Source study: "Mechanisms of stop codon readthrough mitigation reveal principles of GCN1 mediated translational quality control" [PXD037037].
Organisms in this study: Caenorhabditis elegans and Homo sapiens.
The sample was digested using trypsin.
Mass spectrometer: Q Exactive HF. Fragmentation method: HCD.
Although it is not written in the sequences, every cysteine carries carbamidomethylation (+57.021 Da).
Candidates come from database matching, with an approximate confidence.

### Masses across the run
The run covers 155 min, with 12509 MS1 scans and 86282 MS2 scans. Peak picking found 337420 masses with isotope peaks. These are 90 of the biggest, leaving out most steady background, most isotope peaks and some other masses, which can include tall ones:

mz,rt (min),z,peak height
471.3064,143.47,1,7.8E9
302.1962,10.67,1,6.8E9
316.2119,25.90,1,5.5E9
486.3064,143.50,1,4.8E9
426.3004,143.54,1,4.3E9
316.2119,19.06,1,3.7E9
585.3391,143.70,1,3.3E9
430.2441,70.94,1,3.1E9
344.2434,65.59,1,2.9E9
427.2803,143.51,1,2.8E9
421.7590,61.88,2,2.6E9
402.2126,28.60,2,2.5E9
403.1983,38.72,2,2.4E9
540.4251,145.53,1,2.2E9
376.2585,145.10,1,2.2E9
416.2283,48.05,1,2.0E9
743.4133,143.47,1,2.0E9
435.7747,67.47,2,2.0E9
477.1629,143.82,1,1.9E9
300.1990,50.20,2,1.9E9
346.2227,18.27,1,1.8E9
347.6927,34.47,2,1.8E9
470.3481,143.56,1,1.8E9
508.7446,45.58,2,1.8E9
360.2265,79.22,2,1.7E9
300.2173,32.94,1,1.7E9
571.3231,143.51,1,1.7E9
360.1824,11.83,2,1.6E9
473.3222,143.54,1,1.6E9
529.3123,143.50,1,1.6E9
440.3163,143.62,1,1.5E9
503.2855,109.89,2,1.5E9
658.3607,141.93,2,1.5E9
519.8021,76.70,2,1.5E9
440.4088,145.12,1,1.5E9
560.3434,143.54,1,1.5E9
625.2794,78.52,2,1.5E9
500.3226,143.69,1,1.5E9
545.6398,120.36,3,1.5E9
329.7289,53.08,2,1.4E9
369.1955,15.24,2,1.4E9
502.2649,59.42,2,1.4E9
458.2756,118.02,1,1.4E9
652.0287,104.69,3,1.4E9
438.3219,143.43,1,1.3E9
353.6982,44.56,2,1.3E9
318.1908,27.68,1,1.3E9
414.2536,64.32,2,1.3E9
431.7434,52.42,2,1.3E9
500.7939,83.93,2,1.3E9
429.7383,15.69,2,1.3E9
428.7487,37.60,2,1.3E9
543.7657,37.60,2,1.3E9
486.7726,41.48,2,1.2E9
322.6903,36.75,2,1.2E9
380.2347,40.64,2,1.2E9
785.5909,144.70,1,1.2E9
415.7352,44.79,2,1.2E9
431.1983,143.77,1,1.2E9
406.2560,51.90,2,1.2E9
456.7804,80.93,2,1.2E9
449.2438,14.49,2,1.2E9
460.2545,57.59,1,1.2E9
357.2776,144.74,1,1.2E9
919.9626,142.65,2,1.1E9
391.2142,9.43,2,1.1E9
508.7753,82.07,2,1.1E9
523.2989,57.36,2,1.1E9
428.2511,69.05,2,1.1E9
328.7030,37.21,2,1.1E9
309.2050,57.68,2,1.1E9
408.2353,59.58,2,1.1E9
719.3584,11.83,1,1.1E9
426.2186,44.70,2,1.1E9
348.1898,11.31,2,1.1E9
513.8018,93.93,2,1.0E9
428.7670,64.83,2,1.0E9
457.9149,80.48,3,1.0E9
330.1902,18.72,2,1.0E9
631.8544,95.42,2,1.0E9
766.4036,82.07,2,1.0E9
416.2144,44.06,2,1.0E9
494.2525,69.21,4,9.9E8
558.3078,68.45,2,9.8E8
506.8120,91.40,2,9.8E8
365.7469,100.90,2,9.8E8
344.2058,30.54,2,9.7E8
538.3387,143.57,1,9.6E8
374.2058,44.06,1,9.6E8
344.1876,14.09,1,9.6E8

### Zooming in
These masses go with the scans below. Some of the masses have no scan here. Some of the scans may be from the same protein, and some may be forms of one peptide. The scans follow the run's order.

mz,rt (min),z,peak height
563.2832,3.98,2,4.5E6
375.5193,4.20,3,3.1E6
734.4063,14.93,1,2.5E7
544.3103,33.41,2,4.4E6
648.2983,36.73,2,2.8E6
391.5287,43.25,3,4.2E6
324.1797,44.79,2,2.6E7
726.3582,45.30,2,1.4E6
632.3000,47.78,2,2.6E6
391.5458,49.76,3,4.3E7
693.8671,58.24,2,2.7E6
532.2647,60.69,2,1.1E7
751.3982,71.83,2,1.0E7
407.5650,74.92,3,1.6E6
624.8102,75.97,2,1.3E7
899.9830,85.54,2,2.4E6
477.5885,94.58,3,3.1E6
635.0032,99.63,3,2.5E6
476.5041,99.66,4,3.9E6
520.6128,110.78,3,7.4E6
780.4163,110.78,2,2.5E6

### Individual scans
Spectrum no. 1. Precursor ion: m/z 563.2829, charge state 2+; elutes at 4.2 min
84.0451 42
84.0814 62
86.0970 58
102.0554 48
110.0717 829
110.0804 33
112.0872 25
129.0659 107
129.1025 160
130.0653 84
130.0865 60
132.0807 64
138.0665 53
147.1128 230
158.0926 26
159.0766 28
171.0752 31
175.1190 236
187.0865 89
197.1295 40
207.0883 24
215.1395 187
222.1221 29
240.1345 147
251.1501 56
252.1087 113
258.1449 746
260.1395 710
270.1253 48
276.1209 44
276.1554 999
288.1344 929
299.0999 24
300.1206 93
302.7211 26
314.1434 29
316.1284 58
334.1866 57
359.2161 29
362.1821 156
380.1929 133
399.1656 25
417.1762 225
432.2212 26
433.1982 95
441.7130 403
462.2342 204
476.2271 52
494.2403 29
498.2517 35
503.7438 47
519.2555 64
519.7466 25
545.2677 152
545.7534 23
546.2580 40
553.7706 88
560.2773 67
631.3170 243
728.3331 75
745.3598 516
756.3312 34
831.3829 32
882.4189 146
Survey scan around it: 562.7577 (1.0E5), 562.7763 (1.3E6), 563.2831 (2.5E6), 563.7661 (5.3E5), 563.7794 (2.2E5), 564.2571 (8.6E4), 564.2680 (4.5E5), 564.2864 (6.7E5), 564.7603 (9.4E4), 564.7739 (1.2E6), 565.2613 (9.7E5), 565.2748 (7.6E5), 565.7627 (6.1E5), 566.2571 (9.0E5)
Assignments:
175.1190 y1
432.2212 y3
560.2773 y4
631.3170 y5
745.3598 y6
882.4189 y7
441.7130 y7++
498.2517 y8++
380.1929 b3
494.2403 b4
158.0926 y1-NH3
728.3331 y6-NH3
433.1982 y7-NH3++
362.1821 b3-H2O
476.2271 b4-H2O
102.0554 a1
215.1395 a2
553.7706 prec-H2O++
84.0451 immonium E-H2O
86.0970 immonium L/I
110.0717 immonium H
112.0872 immonium R-NH3
Shortlist:
* ELHNAQQER isolated at M+1 - 90%
Source protein: Twinfilin (twf-2, Q20173)

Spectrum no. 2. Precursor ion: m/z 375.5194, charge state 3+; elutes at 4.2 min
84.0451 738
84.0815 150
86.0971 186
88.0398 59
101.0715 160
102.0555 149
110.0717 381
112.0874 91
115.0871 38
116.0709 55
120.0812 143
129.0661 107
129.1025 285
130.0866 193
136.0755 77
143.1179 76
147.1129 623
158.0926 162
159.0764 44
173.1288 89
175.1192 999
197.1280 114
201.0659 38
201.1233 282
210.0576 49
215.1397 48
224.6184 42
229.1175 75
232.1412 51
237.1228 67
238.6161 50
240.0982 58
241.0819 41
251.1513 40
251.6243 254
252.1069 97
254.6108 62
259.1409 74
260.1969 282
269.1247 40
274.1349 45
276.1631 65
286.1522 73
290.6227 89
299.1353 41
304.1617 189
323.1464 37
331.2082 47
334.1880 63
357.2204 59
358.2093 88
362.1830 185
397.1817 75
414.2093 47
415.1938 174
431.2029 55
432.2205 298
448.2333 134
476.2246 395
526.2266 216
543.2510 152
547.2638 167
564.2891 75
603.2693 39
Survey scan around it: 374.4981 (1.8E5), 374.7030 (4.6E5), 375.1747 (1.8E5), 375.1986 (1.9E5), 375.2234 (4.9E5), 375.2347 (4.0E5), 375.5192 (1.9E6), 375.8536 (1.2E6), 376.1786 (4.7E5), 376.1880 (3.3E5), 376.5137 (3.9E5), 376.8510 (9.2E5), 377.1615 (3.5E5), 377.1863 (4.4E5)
Assignments:
175.1192 y1
304.1617 y2
432.2205 y3
158.0926 y1-NH3
286.1522 y2-H2O
414.2093 y3-H2O
415.1938 y3-NH3
543.2510 y4-NH3
362.1830 b3-H2O
476.2246 b4-H2O
238.6161 b4-H2O++
547.2638 b5-H2O
274.1349 b5-H2O++
102.0555 a1
215.1397 a2
323.1464 int HNA
84.0451 immonium E-H2O
86.0971 immonium L/I
101.0715 immonium Q
110.0717 immonium H
112.0874 immonium R-NH3
Shortlist:
* ELHNAQQER - 90%
Source protein: Twinfilin (twf-2, Q20173)

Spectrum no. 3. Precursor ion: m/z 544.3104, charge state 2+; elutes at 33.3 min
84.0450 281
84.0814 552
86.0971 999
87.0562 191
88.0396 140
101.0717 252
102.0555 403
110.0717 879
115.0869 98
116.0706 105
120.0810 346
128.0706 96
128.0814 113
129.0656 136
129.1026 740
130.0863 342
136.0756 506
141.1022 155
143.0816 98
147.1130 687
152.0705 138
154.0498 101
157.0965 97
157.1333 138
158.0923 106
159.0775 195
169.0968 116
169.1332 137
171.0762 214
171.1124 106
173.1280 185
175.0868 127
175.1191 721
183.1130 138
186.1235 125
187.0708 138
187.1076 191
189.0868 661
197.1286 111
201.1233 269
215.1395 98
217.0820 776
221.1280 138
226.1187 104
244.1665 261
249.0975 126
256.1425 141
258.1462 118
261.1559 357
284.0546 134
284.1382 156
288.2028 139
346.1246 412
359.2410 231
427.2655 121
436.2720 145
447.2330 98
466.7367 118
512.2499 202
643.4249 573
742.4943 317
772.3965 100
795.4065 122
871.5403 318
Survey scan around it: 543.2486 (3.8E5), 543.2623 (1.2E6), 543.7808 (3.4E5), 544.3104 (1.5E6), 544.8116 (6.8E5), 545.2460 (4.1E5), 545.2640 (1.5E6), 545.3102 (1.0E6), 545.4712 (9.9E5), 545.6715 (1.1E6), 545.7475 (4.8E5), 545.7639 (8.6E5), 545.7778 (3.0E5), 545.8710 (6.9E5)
Assignments:
147.1130 y1
643.4249 y6
742.4943 y7
871.5403 y8
436.2720 y8++
217.0820 b2
346.1246 b3
129.1026 y1-H2O
130.0863 y1-NH3
186.1235 y2-H2O
187.1076 y2-NH3
427.2655 y8-H2O++
189.0868 a2
84.0450 immonium E-H2O
84.0814 immonium K-NH3
86.0971 immonium L/I
102.0555 immonium E
Shortlist:
* SEEVLRGLGK - 65%
* other - 35%
Source protein: Midasin (MDN1, Q9NU22, Homo sapiens), if the peptide is right

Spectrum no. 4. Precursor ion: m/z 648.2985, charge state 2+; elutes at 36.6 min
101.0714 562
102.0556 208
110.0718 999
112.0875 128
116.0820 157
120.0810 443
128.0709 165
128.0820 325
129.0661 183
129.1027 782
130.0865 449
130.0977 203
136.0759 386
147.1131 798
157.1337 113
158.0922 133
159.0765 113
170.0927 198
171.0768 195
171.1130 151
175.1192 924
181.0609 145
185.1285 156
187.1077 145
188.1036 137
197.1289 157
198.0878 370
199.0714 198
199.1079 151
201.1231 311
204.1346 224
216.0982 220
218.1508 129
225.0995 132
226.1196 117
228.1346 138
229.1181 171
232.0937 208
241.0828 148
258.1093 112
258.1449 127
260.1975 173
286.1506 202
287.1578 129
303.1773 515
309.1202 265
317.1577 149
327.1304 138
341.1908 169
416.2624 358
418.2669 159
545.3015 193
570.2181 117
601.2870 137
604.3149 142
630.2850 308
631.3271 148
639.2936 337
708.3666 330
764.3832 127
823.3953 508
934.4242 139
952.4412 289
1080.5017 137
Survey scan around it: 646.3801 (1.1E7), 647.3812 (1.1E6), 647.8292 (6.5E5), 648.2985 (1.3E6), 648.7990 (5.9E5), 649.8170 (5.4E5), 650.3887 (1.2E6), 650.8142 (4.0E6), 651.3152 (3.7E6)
Assignments:
175.1192 y1
303.1773 y2
416.2624 y3
545.3015 y4
708.3666 y5
823.3953 y6
952.4412 y7
1080.5017 y8
216.0982 b2
158.0922 y1-NH3
286.1506 y2-NH3
934.4242 y7-H2O
198.0878 b2-H2O
199.0714 b2-NH3
327.1304 b3-NH3
570.2181 b5-H2O
101.0714 a1
188.1036 a2
639.2936 prec-H2O++
102.0556 immonium E
112.0875 immonium R-NH3
136.0759 immonium Y
Shortlist:
* QSQEDYEIQR - 99%
Source protein: RNA helicase (sacy-1, Q9N5K1)

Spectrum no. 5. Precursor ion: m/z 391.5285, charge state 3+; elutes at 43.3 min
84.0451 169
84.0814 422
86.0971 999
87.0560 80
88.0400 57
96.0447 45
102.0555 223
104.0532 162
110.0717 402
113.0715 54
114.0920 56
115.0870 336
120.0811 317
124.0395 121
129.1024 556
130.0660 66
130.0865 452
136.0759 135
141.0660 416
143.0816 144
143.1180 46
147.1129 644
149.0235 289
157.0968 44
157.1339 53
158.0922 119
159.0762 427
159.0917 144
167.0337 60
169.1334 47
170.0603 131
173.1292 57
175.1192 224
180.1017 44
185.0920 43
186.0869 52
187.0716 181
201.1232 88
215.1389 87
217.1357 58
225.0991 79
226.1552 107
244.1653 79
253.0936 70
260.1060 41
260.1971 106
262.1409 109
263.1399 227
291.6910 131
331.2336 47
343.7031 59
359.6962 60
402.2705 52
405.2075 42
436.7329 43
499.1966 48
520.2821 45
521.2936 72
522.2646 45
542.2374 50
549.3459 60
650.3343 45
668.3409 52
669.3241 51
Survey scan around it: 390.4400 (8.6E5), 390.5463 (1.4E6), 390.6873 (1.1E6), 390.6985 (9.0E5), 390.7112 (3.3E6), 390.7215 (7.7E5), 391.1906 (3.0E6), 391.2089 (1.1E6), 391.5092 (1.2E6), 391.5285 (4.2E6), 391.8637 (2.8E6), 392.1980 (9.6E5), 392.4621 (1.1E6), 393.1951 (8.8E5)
Assignments:
147.1129 y1
260.1971 y2
331.2336 y3
402.2705 y4
343.7031 y6++
436.7329 y8++
187.0716 b2
129.1024 y1-H2O
130.0865 y1-NH3
159.0762 a2
84.0451 immonium E-H2O
84.0814 immonium K-NH3
86.0971 immonium L/I
87.0560 immonium N
88.0400 immonium D
102.0555 immonium E
110.0717 immonium H
120.0811 immonium F
Shortlist:
* GENADHFAALK - 99%
Source protein: Exocyst complex component 2 (sec-5, Q22706)

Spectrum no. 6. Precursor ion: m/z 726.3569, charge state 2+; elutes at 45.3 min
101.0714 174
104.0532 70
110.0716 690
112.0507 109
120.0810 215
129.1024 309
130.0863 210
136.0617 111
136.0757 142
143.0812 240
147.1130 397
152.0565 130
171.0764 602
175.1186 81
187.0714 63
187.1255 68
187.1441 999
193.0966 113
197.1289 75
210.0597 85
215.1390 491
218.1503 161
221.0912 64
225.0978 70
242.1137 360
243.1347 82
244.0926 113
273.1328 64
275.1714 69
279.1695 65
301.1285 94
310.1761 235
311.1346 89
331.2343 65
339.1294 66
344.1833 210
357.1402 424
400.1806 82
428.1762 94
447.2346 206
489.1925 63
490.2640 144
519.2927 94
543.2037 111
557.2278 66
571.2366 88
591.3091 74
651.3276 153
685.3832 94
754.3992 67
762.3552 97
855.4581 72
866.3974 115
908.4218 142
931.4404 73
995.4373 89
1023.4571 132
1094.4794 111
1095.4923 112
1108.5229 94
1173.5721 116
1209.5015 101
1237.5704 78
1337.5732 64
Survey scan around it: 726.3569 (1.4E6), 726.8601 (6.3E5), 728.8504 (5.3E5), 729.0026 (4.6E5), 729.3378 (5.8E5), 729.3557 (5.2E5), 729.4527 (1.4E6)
Assignments:
147.1130 y1
275.1714 y2
490.2640 y4
591.3091 y5
866.3974 y7
995.4373 y8
1108.5229 y9
1237.5704 y10
215.1390 b2
344.1833 b3
129.1024 y1-H2O
130.0863 y1-NH3
1173.5721 y10-CH4SO
197.1289 b2-H2O
187.1441 a2
101.0714 immonium Q
104.0532 immonium M
Shortlist:
* TIELEM[+15.9949]QTSQQK - 99%
Source protein: LUC7 related splicing factor homolog (CELE_Y119D3B.12, H2L0S8)

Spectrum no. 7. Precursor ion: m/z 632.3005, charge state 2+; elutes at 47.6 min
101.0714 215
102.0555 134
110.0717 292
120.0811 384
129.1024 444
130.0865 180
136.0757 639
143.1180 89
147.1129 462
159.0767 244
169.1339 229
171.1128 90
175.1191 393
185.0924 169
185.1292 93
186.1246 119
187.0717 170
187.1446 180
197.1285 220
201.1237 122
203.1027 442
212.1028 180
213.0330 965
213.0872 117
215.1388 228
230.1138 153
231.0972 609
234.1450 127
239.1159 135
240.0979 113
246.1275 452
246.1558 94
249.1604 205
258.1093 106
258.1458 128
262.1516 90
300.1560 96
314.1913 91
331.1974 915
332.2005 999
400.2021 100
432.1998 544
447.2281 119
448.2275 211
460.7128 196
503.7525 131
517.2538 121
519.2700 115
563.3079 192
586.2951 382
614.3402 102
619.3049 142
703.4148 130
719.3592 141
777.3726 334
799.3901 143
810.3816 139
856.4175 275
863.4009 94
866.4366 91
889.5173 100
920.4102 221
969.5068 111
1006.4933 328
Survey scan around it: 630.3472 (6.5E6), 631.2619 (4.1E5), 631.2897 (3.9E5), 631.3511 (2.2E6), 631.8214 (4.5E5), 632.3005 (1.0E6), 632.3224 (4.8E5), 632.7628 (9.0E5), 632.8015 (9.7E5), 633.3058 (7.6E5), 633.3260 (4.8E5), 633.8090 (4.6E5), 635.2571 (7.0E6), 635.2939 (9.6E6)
Assignments:
175.1191 y1
619.3049 y5
863.4009 y7
432.1998 y7++
920.4102 y8
460.7128 y8++
517.2538 y9++
231.0972 b2
799.3901 y7-CH4SO
400.2021 y7-CH4SO++
856.4175 y8-CH4SO
969.5068 y9-CH4SO
213.0872 b2-H2O
203.1027 a2
102.0555 immonium E
Shortlist:
* TELGPM[+15.9949]SEVER - 99%
Source protein: Twinfilin (twf-2, Q20173)

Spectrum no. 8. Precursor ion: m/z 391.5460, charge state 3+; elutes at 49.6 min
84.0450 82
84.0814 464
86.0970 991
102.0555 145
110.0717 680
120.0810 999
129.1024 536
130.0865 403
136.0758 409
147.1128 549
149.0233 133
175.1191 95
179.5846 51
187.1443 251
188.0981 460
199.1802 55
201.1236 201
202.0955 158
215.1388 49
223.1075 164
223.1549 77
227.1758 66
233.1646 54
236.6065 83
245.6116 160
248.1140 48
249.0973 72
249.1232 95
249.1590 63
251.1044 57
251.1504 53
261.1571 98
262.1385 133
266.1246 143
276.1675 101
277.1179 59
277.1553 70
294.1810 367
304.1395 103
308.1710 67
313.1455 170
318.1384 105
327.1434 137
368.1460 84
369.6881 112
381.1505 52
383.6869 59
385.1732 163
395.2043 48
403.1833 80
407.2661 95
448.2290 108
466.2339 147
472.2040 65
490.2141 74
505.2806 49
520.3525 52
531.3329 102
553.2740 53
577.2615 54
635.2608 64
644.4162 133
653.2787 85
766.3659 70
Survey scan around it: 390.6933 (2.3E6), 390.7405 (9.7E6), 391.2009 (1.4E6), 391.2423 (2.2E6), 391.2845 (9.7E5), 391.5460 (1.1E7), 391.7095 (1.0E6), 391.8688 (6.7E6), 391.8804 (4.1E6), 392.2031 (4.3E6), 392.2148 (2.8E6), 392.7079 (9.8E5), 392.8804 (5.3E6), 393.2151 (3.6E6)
Assignments:
147.1128 y1
294.1810 y2
407.2661 y3
520.3525 y4
266.1246 b2
403.1833 b3
202.0955 b3++
490.2141 b4
245.6116 b4++
653.2787 b5
327.1434 b5++
766.3659 b6
383.6869 b6++
129.1024 y1-H2O
130.0865 y1-NH3
277.1553 y2-NH3
248.1140 b2-H2O
249.0973 b2-NH3
385.1732 b3-H2O
472.2040 b4-H2O
236.6065 b4-H2O++
318.1384 b5-H2O++
199.1802 int II-CO
223.1075 int SY-CO
227.1758 int II
251.1044 int SY
84.0450 immonium Q-NH3
84.0814 immonium K-NH3
86.0970 immonium L/I
110.0717 immonium H
120.0810 immonium F
136.0758 immonium Y
Shortlist:
* HQHSYIIFK - 99%
Source protein: Actin-depolymerizing factor 2, isoform c (unc-60, Q07749)

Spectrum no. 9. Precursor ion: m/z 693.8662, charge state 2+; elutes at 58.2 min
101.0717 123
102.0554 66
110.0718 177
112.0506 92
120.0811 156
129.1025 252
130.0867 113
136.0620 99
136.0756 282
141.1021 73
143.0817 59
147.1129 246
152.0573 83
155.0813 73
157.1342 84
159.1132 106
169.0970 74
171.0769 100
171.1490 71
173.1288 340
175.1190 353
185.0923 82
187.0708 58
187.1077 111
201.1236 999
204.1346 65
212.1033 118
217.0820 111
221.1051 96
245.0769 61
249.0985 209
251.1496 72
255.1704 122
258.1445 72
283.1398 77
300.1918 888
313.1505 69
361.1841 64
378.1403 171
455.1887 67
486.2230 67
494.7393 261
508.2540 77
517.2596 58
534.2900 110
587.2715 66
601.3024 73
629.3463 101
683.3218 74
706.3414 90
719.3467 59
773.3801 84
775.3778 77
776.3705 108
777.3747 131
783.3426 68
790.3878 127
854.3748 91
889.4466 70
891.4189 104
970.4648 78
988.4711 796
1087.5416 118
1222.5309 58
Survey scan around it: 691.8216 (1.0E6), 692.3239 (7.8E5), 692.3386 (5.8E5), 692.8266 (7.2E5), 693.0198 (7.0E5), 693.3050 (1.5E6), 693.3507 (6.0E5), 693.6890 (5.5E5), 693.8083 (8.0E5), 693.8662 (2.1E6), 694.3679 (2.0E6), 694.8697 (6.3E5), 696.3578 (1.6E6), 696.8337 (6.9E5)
Assignments:
147.1129 y1
534.2900 y5
706.3414 y7
777.3747 y8
891.4189 y9
988.4711 y10
494.7393 y10++
1087.5416 y11
201.1236 b2
300.1918 b3
129.1025 y1-H2O
130.0867 y1-NH3
517.2596 y5-NH3
970.4648 y10-H2O
486.2230 y10-NH3++
173.1288 a2
212.1033 int PN
283.1398 int PNA
455.1887 int PNAGD
101.0717 immonium Q
Shortlist:
* SLVVPNAGDQGTTK - 99%
Source protein: COP9 signalosome complex subunit 2 (csn-2, O01422)

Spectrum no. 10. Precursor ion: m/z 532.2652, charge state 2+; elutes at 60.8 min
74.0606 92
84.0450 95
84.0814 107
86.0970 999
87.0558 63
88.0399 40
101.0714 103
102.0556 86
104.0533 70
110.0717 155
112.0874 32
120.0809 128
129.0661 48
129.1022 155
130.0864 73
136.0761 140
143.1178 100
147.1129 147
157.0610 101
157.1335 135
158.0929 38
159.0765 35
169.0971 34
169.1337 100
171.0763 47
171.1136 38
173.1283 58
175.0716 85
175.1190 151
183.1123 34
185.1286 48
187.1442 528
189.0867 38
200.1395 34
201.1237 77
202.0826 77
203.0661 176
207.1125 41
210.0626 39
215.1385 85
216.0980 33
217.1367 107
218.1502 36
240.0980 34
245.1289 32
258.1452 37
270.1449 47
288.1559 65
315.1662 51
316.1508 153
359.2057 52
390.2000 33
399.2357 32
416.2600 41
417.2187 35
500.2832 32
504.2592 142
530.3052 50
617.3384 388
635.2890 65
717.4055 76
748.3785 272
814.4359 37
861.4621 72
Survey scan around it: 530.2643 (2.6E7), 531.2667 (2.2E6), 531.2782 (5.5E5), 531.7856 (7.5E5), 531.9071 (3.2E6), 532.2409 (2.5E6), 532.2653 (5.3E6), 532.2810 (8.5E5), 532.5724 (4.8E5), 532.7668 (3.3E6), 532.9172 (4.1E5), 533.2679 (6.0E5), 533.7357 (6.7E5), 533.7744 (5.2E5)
Assignments:
416.2600 y3
530.3052 y4
617.3384 y5
748.3785 y6
861.4621 y7
203.0661 b2
316.1508 b3
399.2357 y3-NH3
175.0716 a2
288.1559 a3
84.0450 immonium Q-NH3
86.0970 immonium L/I
87.0558 immonium N
88.0399 immonium D
101.0714 immonium Q
104.0533 immonium M
112.0874 immonium R-NH3
Shortlist:
* SDLMSNQRI - 99%
Source protein: Actin-depolymerizing factor 2, isoform c (unc-60, Q07749) (or a close relative)

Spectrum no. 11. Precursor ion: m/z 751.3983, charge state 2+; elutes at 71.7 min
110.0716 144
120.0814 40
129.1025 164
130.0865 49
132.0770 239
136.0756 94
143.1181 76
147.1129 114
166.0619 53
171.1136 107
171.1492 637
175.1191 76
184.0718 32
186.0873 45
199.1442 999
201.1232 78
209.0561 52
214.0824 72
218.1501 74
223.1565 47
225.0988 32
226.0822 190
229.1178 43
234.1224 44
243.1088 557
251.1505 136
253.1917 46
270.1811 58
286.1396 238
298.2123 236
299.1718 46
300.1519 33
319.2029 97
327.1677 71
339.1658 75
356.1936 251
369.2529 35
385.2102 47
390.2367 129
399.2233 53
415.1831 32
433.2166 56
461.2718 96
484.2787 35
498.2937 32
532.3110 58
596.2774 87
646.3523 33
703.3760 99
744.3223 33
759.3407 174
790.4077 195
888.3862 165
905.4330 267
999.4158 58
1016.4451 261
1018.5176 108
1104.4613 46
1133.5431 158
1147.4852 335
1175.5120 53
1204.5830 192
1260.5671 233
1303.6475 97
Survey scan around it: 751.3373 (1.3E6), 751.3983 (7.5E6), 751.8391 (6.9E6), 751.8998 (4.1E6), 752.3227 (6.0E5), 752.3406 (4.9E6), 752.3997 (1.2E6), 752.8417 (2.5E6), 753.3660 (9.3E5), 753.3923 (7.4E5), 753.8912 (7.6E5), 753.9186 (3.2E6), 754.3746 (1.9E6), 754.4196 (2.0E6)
Assignments:
147.1129 y1
218.1501 y2
390.2367 y4
461.2718 y5
532.3110 y6
646.3523 y7
703.3760 y8
790.4077 y9
905.4330 y10
1018.5176 y11
1133.5431 y12
1204.5830 y13
1303.6475 y14
199.1442 b2
298.2123 b3
369.2529 b4
484.2787 b5
129.1025 y1-H2O
130.0865 y1-NH3
201.1232 y2-NH3
171.1492 a2
143.1181 int VA-CO
171.1136 int VA
186.0873 int NA
229.1178 int DL
270.1811 int VVA
286.1396 int VAD
385.2102 int VVAD
399.2233 int VADL
415.1831 int ADLD
Shortlist:
* VVVADLDSGNAAATAK - 99%
Source protein: (3R)-3-hydroxyacyl-CoA dehydrogenase (dhs-25, Q19246)
Probably mixed in: NQLMQEYYNSGR (2+), giving y1 175.1191, b2 243.1088, b3 356.1936, y4 433.2166, y5 596.2774, y6 759.3407, y7 888.3862, y8 1016.4451, y9 1147.4852, y10 1260.5671

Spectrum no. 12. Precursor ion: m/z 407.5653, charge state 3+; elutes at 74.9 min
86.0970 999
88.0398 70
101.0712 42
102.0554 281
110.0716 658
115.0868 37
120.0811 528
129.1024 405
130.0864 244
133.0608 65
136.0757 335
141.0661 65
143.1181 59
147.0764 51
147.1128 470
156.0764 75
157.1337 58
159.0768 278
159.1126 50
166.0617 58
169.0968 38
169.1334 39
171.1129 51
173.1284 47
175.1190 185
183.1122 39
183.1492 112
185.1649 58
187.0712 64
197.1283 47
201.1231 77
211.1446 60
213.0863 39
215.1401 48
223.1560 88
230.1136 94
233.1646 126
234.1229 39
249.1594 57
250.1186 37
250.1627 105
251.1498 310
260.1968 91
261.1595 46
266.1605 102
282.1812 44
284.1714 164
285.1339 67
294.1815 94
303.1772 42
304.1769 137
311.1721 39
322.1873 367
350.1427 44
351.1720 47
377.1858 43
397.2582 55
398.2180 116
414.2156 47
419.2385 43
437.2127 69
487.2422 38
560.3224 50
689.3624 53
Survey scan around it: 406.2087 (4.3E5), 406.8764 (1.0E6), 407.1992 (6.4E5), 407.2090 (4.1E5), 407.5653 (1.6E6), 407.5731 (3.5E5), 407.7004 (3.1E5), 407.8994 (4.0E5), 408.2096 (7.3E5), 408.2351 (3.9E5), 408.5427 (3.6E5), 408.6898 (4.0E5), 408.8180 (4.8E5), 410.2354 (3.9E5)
Assignments:
147.1128 y1
284.1714 y2
397.2582 y3
560.3224 y4
689.3624 y5
251.1498 b2
322.1873 b3
419.2385 b4
129.1024 y1-H2O
130.0864 y1-NH3
266.1605 y2-H2O
304.1769 b3-H2O
223.1560 a2
169.0968 int AP
183.1492 int PL-CO
211.1446 int PL
282.1812 int LAP
414.2156 int YLH
86.0970 immonium L/I
102.0554 immonium E
110.0716 immonium H
136.0757 immonium Y
Shortlist:
* HLAPLEYLHK - 99%
Source protein: CBS domain-containing protein (aakg-2, O02168)

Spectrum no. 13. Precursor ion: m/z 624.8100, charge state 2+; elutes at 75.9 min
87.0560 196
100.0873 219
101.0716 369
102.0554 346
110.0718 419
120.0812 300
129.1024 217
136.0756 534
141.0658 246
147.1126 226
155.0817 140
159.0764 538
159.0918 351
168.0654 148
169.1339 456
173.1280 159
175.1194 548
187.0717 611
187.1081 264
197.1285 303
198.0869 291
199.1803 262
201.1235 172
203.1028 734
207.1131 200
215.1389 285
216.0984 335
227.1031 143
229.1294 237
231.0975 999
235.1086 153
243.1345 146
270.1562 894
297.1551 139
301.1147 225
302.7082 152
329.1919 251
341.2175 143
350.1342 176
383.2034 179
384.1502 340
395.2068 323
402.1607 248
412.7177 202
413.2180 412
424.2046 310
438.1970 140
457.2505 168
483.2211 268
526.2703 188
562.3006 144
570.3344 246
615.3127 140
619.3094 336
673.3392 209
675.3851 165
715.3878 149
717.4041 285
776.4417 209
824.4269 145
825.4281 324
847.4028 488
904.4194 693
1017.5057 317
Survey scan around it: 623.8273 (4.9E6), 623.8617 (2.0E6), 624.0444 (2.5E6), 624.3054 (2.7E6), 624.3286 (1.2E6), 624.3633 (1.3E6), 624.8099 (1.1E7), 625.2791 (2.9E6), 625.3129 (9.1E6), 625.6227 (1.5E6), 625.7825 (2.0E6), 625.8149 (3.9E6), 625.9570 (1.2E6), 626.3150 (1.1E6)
Assignments:
175.1194 y1
619.3094 y5
847.4028 y7
424.2046 y7++
904.4194 y8
1017.5057 y9
231.0975 b2
203.1028 a2
102.0554 immonium E
Shortlist:
* TELGPMSEVER isolated at M+1 - 90%
Source protein: Twinfilin (twf-2, Q20173)

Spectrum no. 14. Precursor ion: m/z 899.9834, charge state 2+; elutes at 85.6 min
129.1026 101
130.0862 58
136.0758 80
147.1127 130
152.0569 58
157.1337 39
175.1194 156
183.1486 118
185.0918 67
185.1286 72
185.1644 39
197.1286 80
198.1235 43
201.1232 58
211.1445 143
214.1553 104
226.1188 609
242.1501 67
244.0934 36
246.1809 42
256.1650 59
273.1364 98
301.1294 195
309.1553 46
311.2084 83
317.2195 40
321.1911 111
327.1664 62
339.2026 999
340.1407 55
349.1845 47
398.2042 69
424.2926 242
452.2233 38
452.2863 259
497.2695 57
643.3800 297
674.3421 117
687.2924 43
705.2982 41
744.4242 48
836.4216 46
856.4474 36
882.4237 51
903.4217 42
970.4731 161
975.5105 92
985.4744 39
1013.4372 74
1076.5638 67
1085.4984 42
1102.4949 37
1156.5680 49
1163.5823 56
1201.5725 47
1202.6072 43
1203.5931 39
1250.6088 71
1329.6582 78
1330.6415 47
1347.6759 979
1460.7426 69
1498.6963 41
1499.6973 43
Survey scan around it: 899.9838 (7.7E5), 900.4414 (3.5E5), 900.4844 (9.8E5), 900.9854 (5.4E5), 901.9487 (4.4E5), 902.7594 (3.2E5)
Assignments:
147.1127 y1
246.1809 y2
317.2195 y3
643.3800 y6
744.4242 y7
975.5105 y10
1076.5638 y11
1163.5823 y12
1250.6088 y13
1347.6759 y14
674.3421 y14++
1460.7426 y15
211.1445 b2
339.2026 b3
452.2863 b4
129.1026 y1-H2O
130.0862 y1-NH3
1329.6582 y14-H2O
1330.6415 y14-NH3
321.1911 b3-H2O
183.1486 a2
311.2084 a3
424.2926 a4
185.0918 int PS
198.1235 int PQ-CO
214.1553 int QI-CO
226.1188 int PQ
242.1501 int QI
309.1553 int PTQ-H2O
327.1664 int PTQ
398.2042 int PTQA
497.2695 int PTQAV
Shortlist:
* LPQIPSSTGSSTPTQAVK - 99%
Source protein: Transcription factor dcp-66 (dcp-66, G5ED89)

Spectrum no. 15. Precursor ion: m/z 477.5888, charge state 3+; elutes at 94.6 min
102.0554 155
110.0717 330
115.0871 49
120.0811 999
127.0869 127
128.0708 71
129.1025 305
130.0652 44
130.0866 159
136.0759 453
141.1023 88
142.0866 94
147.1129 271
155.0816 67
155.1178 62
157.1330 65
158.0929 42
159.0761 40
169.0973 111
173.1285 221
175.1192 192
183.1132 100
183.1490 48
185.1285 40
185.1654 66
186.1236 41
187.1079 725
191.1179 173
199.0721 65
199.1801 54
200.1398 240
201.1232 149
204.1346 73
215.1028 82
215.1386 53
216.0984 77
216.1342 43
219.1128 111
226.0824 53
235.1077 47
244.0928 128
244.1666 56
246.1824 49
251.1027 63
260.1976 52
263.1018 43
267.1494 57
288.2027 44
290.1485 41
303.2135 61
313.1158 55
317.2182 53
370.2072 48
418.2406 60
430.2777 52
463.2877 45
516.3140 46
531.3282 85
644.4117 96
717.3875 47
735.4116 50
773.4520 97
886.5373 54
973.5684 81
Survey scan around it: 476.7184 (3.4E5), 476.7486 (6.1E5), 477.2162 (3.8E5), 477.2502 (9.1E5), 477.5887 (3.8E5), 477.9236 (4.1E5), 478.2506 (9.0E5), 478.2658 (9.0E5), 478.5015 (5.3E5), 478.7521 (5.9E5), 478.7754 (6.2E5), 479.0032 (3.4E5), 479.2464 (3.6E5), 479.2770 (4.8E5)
Assignments:
147.1129 y1
303.2135 y2
418.2406 y3
531.3282 y4
644.4117 y5
773.4520 y6
886.5373 y7
973.5684 y8
215.1028 b2
129.1025 y1-H2O
130.0866 y1-NH3
187.1079 a2
102.0554 immonium E
Shortlist:
* DVNESLELLDRK - 99%
Source protein: NADP-dependent oxidoreductase domain-containing protein (C01G5.5, Q17568)

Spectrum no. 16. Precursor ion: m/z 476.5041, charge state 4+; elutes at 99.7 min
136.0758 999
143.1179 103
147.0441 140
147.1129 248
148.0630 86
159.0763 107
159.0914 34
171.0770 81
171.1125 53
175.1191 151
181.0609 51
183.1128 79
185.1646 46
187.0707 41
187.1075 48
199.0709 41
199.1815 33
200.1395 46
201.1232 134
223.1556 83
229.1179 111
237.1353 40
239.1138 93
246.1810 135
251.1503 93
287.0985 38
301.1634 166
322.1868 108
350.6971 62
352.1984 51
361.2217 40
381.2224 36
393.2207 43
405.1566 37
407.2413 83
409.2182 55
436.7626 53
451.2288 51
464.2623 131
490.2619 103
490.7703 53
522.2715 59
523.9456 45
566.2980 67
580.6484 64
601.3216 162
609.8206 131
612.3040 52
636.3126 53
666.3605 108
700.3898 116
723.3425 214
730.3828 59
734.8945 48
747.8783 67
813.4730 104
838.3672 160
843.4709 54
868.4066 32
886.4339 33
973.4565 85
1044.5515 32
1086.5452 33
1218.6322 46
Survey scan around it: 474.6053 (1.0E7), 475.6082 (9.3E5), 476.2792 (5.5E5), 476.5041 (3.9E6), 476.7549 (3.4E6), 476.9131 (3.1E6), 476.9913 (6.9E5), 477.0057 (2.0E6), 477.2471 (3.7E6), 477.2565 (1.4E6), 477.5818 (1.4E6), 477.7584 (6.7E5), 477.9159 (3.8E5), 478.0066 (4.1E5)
Assignments:
147.1129 y1
246.1810 y2
436.7626 y7++
566.2980 y10++
1218.6322 y11
609.8206 y11++
666.3605 y12++
734.8945 y13++
490.2619 y13+++
523.9456 y14+++
580.6484 y16+++
352.1984 int LTH
409.2182 int GLTH
136.0758 immonium Y
Shortlist:
* YGLTHLSSGDLLRDEVK - 99%
Source protein: Adenylate kinase isoenzyme 1 (F38B2.4, Q20140)
Probably mixed in: ESGDNILVHAFAR (3+), giving y1 175.1191, y4 464.2623, y5 601.3216, y6 700.3898, y7 813.4730

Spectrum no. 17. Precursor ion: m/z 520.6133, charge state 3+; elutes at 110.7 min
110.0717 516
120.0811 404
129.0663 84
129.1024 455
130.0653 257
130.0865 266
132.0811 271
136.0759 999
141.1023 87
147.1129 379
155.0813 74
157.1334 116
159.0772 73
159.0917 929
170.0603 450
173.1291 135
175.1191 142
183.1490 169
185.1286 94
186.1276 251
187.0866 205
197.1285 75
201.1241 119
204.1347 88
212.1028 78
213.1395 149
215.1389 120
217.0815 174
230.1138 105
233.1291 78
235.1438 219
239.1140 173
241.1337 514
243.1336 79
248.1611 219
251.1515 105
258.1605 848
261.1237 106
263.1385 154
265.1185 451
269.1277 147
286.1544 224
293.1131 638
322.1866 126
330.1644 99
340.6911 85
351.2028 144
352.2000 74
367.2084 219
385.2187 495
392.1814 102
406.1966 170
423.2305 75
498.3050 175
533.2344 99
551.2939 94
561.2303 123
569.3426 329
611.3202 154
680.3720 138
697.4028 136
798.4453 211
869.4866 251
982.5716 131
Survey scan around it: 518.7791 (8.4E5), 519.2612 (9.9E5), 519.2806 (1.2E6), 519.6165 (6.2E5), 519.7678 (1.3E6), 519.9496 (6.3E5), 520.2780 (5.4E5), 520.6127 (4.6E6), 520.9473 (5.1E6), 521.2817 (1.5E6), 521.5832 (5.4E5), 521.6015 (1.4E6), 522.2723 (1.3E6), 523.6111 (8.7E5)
Assignments:
147.1129 y1
248.1611 y2
385.2187 y3
498.3050 y4
569.3426 y5
697.4028 y6
798.4453 y7
869.4866 y8
982.5716 y9
286.1544 b2
129.1024 y1-H2O
130.0865 y1-NH3
367.2084 y3-H2O
680.3720 y6-NH3
340.6911 y6-NH3++
258.1605 a2
157.1334 int LA-CO
185.1286 int LA
212.1028 int TQ-H2O
215.1389 int EL-CO
230.1138 int TQ
235.1438 int VY-CO
239.1140 int HT
243.1336 int EL
251.1515 int IH
263.1385 int VY
265.1185 int YE-CO
293.1131 int YE
322.1866 int AIH
352.2000 int IHT
392.1814 int VYE
406.1966 int YEL
110.0717 immonium H
136.0759 immonium Y
159.0917 immonium W
Shortlist:
* WVYELATQAIHTK - 99%
Source protein: COP9 signalosome complex subunit 2 (csn-2, O01422)

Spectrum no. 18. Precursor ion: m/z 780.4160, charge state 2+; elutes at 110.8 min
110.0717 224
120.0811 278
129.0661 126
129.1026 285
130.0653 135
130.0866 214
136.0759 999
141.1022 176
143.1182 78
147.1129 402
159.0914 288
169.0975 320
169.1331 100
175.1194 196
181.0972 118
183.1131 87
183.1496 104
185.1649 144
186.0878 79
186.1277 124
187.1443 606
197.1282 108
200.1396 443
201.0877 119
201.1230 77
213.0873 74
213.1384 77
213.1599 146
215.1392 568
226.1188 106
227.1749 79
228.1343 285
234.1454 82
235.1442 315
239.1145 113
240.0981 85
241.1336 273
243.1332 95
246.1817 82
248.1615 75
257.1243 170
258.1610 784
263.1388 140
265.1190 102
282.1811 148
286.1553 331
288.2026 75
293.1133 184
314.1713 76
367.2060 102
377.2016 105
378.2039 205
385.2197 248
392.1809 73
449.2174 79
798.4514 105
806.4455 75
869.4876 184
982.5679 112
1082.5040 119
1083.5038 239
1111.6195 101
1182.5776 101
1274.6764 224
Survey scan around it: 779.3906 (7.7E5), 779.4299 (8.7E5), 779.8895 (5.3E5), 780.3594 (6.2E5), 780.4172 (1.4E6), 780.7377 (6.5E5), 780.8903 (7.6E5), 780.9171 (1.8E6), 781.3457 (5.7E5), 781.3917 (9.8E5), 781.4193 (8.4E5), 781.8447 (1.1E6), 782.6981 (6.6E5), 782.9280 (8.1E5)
The same neutral mass as scan 17, at another charge and at about the same time. The peaks in common include scan 17's b2, y1, y2, y3, y7, y8 and y9.
Assignments:
147.1129 y1
248.1615 y2
385.2197 y3
798.4514 y7
869.4876 y8
982.5679 y9
1111.6195 y10
1274.6764 y11
286.1553 b2
449.2174 b3
129.1026 y1-H2O
130.0866 y1-NH3
367.2060 y3-H2O
258.1610 a2
314.1713 int ELA
392.1809 int VYE
110.0717 immonium H
136.0759 immonium Y
159.0914 immonium W
Shortlist:
* WVYELATQAIHTK - 99%
Source protein: COP9 signalosome complex subunit 2 (csn-2, O01422)

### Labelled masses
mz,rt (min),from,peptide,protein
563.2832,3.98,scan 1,ELHNAQQER isolated at M+1,twf-2
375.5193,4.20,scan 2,ELHNAQQER,twf-2
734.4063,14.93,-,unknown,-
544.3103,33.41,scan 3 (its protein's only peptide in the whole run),SEEVLRGLGK (uncertain),"MDN1, if the peptide is right (rests on one peptide)"
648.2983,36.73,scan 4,QSQEDYEIQR,sacy-1
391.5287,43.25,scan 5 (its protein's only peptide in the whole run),GENADHFAALK,sec-5 (rests on one peptide)
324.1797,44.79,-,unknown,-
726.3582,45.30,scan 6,TIELEM[+15.9949]QTSQQK,LUC7 related splicing factor homolog (H2L0S8)
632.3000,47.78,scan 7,TELGPM[+15.9949]SEVER,twf-2
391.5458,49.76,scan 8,HQHSYIIFK,unc-60
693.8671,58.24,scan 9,SLVVPNAGDQGTTK,csn-2
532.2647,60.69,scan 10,SDLMSNQRI,unc-60 (or a close relative)
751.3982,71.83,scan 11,VVVADLDSGNAAATAK,dhs-25
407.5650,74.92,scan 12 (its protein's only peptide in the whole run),HLAPLEYLHK,aakg-2 (rests on one peptide)
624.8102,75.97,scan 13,TELGPMSEVER isolated at M+1,twf-2
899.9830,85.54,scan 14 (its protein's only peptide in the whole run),LPQIPSSTGSSTPTQAVK,dcp-66 (rests on one peptide)
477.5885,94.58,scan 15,DVNESLELLDRK,C01G5.5
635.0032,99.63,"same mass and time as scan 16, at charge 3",YGLTHLSSGDLLRDEVK,F38B2.4
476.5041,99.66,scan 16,YGLTHLSSGDLLRDEVK,F38B2.4
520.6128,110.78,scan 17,WVYELATQAIHTK,csn-2
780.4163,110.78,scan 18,WVYELATQAIHTK,csn-2

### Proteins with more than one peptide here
- Scans 1, 2, 7 and 13: 2 peptides of Twinfilin (twf-2, Q20173). These scans cover residues 138-157 of its 333 residues.
- Scans 8 and 10: 2 peptides of Actin-depolymerizing factor 2, isoform c (unc-60, Q07749). These scans cover residues 22-30 and 144-152 of its 152 residues. 1 of the peptides could also come from a close relative.
- Scans 9, 17 and 18: 2 peptides of COP9 signalosome complex subunit 2 (csn-2, O01422). These scans cover residues 213-225 and 422-435 of its 495 residues.